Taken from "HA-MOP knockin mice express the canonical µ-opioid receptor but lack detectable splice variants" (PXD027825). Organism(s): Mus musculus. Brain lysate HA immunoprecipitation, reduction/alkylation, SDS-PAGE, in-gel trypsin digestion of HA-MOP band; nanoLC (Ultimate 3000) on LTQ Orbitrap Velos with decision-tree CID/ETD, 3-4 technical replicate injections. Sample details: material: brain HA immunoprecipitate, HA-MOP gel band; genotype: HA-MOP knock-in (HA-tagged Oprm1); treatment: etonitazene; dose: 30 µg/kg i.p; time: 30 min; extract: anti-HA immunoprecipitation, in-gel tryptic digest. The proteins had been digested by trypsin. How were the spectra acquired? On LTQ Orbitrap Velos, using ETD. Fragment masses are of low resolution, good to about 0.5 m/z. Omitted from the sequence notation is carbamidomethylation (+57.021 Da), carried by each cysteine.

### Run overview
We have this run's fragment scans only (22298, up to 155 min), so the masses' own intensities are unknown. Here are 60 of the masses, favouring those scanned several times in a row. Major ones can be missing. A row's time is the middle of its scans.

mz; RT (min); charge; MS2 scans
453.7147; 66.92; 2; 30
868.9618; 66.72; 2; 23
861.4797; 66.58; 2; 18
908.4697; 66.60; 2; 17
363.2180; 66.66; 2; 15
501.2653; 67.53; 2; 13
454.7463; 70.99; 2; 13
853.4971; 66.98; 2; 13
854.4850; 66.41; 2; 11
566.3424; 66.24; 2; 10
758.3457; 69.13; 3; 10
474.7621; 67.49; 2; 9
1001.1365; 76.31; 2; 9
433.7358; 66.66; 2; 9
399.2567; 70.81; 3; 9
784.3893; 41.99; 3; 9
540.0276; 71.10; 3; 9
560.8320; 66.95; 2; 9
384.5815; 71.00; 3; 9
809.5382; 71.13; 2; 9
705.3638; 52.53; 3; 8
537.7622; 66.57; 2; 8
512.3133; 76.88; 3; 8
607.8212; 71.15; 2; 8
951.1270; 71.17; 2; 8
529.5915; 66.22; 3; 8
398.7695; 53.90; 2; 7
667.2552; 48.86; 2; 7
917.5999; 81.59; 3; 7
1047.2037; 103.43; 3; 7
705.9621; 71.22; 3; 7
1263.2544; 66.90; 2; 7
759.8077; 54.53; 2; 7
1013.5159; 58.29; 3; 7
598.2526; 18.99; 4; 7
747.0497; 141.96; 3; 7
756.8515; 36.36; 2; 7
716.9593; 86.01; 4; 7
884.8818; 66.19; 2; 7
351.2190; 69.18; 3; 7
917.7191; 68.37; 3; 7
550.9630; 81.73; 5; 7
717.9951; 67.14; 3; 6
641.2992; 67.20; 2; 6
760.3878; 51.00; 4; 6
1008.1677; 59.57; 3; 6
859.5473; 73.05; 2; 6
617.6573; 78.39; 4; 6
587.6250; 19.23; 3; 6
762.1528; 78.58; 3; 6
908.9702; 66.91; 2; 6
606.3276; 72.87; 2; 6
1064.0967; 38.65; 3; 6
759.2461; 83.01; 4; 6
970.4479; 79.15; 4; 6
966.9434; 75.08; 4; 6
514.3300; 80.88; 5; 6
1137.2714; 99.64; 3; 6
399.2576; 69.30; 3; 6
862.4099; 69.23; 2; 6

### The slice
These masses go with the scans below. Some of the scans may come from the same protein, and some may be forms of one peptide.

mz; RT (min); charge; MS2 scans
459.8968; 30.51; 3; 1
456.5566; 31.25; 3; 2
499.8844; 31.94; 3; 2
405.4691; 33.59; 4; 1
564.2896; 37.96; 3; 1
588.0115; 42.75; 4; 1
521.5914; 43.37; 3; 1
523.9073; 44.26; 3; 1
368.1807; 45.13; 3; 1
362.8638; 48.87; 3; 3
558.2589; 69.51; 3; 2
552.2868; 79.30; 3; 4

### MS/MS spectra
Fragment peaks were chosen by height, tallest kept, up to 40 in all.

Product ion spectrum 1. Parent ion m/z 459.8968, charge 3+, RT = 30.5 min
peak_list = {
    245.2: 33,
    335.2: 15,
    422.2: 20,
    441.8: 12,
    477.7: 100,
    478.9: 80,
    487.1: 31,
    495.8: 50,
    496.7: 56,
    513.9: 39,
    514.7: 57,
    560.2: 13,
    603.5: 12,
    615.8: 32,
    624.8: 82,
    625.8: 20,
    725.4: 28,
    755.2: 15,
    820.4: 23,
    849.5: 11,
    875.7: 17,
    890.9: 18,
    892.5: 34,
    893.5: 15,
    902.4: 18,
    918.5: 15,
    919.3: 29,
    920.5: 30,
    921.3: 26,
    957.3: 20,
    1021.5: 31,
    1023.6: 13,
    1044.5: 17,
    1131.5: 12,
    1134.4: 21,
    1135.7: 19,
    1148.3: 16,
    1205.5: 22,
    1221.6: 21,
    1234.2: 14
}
Candidate sequences:
1. ETSSHVPHEINK (99%)
Fragment annotation: 245.2 -> z2, 335.2 -> c3, 422.2 -> c4, 487.1 -> z4, 624.8 -> c11++, 755.2 -> c7, 820.4 -> z7, 892.5 -> c8, 957.3 -> z8, 1021.5 -> c9, 1044.5 -> z9, 1131.5 -> z10, 1134.4 -> c10

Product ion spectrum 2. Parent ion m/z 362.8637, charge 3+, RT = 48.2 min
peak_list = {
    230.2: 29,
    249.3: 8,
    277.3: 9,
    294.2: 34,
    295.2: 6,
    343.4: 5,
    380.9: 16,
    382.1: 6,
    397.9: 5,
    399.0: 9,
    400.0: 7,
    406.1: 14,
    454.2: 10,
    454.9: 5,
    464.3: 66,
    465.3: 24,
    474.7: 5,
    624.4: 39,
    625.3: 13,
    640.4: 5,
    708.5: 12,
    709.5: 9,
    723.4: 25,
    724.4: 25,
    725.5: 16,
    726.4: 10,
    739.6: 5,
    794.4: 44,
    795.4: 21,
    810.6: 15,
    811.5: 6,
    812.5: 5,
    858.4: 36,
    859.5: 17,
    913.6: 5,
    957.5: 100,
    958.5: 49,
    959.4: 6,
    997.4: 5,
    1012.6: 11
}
Candidate sequences:
1. YIAVCHPVK (99%)
Fragment annotation: 230.2 -> z2, 294.2 -> c2, 454.2 -> z8++, 464.3 -> c4 or z4, 624.4 -> c5 or z5, 723.4 -> z6, 794.4 -> z7, 858.4 -> c7, 957.5 -> c8

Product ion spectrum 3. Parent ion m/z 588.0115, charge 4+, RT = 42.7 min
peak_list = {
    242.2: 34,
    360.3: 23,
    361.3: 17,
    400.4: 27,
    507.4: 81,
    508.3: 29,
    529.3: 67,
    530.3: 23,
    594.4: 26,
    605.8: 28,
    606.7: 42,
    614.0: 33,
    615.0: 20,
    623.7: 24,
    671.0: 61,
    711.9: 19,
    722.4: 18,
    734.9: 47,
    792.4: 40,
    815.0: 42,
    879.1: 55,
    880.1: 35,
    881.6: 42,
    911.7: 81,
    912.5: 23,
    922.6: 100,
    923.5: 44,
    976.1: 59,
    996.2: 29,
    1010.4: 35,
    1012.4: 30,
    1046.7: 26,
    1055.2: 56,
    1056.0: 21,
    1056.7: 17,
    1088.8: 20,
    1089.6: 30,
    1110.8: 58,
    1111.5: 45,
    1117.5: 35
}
Candidate sequences:
1. SHTGERPFHCNQCGASFTQK (99%)
Fragment annotation: 242.2 -> c2, 360.3 -> z3, 400.4 -> c4, 507.4 -> z4, 529.3 -> c5, 594.4 -> z5, 614.0 -> c10++, 671.0 -> c11++, 722.4 -> z7, 734.9 -> c12++, 815.0 -> c13++, 879.1 -> c15++, 911.7 -> z15++, 922.6 -> c16++, 976.1 -> z16++, 996.2 -> c17++, 1010.4 -> z9, 1046.7 -> c18++, 1055.2 -> z18++, 1110.8 -> c19++

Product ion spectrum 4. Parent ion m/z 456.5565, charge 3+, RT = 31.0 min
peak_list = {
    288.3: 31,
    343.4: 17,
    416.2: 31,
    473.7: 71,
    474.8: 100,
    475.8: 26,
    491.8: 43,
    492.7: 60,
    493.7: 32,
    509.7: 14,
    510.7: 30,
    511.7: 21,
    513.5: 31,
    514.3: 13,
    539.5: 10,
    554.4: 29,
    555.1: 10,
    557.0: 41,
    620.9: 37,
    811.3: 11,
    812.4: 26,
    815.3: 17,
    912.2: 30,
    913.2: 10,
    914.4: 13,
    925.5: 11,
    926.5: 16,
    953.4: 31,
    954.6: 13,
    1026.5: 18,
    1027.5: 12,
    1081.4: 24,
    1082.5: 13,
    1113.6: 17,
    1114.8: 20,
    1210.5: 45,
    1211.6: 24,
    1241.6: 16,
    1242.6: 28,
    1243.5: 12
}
Candidate sequences:
1. [Gln->pyro-Glu]-QQSTLEEHKER (99%)
Fragment annotation: 288.3 -> z2, 416.2 -> z3, 513.5 -> z8++, 557.0 -> z9++, 620.9 -> z10++, 811.3 -> z6, 953.4 -> c8, 1081.4 -> c9, 1210.5 -> c10

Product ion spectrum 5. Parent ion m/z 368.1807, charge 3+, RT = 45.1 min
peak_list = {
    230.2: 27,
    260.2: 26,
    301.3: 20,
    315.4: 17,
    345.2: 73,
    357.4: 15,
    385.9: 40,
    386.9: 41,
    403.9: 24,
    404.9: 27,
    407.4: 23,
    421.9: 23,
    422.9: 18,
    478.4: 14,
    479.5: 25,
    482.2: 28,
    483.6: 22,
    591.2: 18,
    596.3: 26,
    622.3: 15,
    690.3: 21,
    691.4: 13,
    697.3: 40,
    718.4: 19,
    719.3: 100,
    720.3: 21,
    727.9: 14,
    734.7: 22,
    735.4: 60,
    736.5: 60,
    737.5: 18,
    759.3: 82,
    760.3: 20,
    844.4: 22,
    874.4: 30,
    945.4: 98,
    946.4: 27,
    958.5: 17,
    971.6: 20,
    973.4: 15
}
Candidate sequences:
1. ELFTNHDAR (99%)
Fragment annotation: 230.2 -> z2, 260.2 -> c2, 345.2 -> z3, 407.4 -> c3, 479.5 -> z8++, 482.2 -> z4, 596.3 -> z5, 622.3 -> c5, 697.3 -> z6, 759.3 -> c6, 844.4 -> z7, 874.4 -> c7, 945.4 -> c8

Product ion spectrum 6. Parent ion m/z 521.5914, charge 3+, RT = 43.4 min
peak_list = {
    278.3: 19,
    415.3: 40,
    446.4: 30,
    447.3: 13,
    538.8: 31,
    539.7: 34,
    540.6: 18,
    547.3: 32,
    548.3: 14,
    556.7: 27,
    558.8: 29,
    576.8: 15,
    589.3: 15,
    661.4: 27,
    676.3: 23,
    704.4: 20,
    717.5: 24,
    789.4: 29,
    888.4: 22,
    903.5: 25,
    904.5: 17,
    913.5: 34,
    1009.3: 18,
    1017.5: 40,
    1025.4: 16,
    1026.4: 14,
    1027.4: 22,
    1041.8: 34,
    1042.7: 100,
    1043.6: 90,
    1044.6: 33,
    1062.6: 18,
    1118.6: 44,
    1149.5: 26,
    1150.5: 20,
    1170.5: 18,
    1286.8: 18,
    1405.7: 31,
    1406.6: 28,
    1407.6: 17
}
Candidate sequences:
1. LM[Oxidation]HSSSLNNTSISR (99%)
Fragment annotation: 278.3 -> c2, 415.3 -> c3, 446.4 -> z4, 547.3 -> z5, 589.3 -> c5, 661.4 -> z6, 676.3 -> c6, 717.5 -> z13++, 789.4 -> c7, 888.4 -> z8, 903.5 -> c8, 1017.5 -> c9, 1062.6 -> z10, 1118.6 -> c10, 1149.5 -> z11, 1286.8 -> z12, 1405.7 -> c13

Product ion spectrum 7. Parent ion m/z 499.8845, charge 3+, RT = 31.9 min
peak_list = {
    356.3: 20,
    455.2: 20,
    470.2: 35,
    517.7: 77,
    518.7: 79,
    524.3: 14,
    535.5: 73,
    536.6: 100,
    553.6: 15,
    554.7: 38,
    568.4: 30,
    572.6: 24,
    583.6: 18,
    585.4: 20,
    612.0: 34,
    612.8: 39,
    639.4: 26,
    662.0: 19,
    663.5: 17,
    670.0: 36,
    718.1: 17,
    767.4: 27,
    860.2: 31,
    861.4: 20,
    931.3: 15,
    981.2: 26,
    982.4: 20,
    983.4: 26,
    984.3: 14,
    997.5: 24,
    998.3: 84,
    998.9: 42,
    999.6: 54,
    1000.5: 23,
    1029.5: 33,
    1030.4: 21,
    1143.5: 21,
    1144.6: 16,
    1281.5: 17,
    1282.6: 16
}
Candidate sequences:
1. SNHVLAQM[Oxidation]DHGDSA (99%)
Fragment annotation: 455.2 -> c4, 470.2 -> z5, 568.4 -> c5, 572.6 -> z11++, 612.0 -> c11++, 639.4 -> c6, 670.0 -> c12++, 767.4 -> c7, 860.2 -> z8, 931.3 -> z9, 1029.5 -> c9, 1143.5 -> z11

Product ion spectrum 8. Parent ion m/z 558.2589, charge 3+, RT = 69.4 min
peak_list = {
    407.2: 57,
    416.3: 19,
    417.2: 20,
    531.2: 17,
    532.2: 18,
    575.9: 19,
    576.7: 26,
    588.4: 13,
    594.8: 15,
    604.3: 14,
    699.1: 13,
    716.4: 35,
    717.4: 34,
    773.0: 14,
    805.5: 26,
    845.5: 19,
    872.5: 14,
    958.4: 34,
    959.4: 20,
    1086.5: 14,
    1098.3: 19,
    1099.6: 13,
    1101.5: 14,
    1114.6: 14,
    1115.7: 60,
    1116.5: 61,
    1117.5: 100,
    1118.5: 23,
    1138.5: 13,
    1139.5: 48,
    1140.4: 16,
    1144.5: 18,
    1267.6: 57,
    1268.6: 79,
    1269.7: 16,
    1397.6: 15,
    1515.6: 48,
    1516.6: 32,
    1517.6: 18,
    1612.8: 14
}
Candidate sequences:
1. IM[Oxidation]EEFFQQGDKER (99%)
Fragment annotation: 407.2 -> c3, 416.3 -> z3, 531.2 -> z4, 588.4 -> z5, 699.1 -> z11++, 716.4 -> z6, 958.4 -> c7, 1086.5 -> c8, 1138.5 -> z9, 1267.6 -> z10, 1515.6 -> c12

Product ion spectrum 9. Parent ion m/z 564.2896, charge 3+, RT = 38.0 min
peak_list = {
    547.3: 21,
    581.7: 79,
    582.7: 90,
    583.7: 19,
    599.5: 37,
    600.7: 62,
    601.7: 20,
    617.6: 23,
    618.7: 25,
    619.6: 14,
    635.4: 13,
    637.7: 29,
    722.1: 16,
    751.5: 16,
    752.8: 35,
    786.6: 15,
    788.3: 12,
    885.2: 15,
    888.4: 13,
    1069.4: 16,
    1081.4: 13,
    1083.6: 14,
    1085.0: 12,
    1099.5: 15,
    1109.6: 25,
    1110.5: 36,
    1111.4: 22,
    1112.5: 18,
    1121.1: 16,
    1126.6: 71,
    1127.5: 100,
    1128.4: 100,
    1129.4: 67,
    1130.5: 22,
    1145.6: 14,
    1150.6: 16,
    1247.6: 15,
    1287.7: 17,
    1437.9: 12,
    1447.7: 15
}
Against scan 6, the neutral mass is about 128.09 Da heavier. Recurring here: scan 6's z5 and z8. Shifted by that mass: scan 6's c9 to 1145.6 (c10 here).
Candidate sequences:
1. KLM[Oxidation]HSSSLNNTSISR (60%)
Fragment annotation: 547.3 -> z5, 888.4 -> z8, 1145.6 -> c10

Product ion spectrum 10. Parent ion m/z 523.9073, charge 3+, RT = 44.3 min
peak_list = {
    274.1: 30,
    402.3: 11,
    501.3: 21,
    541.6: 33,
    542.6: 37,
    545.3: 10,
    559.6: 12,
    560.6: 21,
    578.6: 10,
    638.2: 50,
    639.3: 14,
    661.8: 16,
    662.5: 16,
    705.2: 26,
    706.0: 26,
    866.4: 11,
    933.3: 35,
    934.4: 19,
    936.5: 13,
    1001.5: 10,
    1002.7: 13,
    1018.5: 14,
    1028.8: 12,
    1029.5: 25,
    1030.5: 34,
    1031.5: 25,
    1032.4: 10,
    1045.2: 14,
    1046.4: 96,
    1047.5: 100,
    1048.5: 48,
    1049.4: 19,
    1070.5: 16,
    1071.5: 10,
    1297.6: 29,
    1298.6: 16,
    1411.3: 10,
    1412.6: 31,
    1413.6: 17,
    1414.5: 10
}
Candidate sequences:
1. SGSQPACLDHVQDR (99%)
Fragment annotation: 274.1 -> z2, 402.3 -> z3, 501.3 -> z4, 545.3 -> c6, 638.2 -> z5, 661.8 -> z11++, 705.2 -> c7, 866.4 -> z7, 933.3 -> c9, 1070.5 -> c10, 1297.6 -> c12, 1412.6 -> c13

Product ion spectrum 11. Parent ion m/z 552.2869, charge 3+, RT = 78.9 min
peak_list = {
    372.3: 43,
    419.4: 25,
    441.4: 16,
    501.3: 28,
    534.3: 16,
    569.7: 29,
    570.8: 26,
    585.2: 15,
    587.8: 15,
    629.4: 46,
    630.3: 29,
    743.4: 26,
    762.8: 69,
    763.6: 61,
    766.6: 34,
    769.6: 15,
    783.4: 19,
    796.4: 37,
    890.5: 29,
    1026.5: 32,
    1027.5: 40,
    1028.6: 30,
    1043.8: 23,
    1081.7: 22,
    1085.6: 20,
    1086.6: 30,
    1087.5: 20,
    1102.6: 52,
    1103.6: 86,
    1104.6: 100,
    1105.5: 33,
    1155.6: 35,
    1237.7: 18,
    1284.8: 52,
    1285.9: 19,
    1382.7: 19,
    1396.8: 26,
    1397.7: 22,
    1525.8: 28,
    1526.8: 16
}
Candidate sequences:
1. AVSSGLPHM[Oxidation]IEELQK (99%)
Fragment annotation: 372.3 -> z3, 419.4 -> c5, 501.3 -> z4, 629.4 -> c7, 630.3 -> z5, 743.4 -> z6, 766.6 -> c8, 890.5 -> z7, 1026.5 -> c10, 1027.5 -> z8, 1155.6 -> c11, 1237.7 -> z10, 1284.8 -> c12, 1525.8 -> c14

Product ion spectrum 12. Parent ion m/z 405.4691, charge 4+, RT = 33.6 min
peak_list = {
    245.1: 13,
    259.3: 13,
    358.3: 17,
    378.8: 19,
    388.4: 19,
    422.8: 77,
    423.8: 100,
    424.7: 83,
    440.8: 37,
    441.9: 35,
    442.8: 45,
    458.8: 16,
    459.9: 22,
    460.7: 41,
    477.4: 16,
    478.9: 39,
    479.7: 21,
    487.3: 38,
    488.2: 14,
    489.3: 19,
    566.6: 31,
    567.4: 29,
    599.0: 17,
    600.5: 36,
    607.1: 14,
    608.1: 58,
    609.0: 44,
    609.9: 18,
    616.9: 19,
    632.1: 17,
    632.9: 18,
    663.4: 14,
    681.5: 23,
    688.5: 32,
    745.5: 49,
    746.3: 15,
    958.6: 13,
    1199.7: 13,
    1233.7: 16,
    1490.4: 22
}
Relative to scan 1, this peptide measures about 241.18 Da heavier. Recurring here: scan 1's z2 and z4. Moved by the same mass: scan 1's c4 to 663.4 (c6 here).
Candidate sequences:
1. LKETSSHVPHEINK (99%)
Fragment annotation: 245.1 -> z2, 259.3 -> c2, 358.3 -> z3, 378.8 -> c10+++, 388.4 -> c3, 479.7 -> z8++, 487.3 -> z4, 489.3 -> c4, 566.6 -> z10++, 616.9 -> z11++, 632.1 -> c11++, 663.4 -> c6, 681.5 -> z12++, 688.5 -> c12++, 745.5 -> z13++ or c13++

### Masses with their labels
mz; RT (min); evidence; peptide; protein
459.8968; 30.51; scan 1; ETSSHVPHEINK; Rasgrp1
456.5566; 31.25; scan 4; [Gln->pyro-Glu]-QQSTLEEHKER; Ikzf4
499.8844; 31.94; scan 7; SNHVLAQM[Oxidation]DHGDSA; Rasgrp1
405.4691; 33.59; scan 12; LKETSSHVPHEINK; Rasgrp1
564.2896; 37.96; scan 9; KLM[Oxidation]HSSSLNNTSISR (uncertain); Pde4b, if the peptide is right
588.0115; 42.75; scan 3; SHTGERPFHCNQCGASFTQK; Ikzf4 (or a close relative)
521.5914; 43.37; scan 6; LM[Oxidation]HSSSLNNTSISR; Pde4b
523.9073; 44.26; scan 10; SGSQPACLDHVQDR; Bcar3
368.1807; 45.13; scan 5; ELFTNHDAR; Bcar3
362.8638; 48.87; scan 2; YIAVCHPVK; Oprm1 (or a close relative)
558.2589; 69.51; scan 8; IM[Oxidation]EEFFQQGDKER; Pde4b
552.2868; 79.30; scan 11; AVSSGLPHM[Oxidation]IEELQK; Cul2

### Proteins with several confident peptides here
- Scans 1, 7 and 12: 3 peptides of RAS guanyl-releasing protein 1 (Rasgrp1, Q9Z1S3). These scans cover residues 309-322 and 782-795 of its 795 residues.
- Scans 3 and 4: 2 peptides of Zinc finger protein Eos (Ikzf4, Q8C208). These scans cover residues 180-199 and 259-269 of its 586 residues. 1 of the peptides could also come from a close relative.
- Scans 5 and 10: 2 peptides of Breast cancer anti-estrogen resistance protein 3 homolog (Bcar3, Q9QZK2). These scans cover residues 310-323 and 537-545 of its 820 residues.
- Scans 6 and 8: 2 peptides of Phosphodiesterase (Pde4b, B1AWC9). These scans cover residues 314-327 and 582-594 of its 736 residues. Scan 9 may belong here too.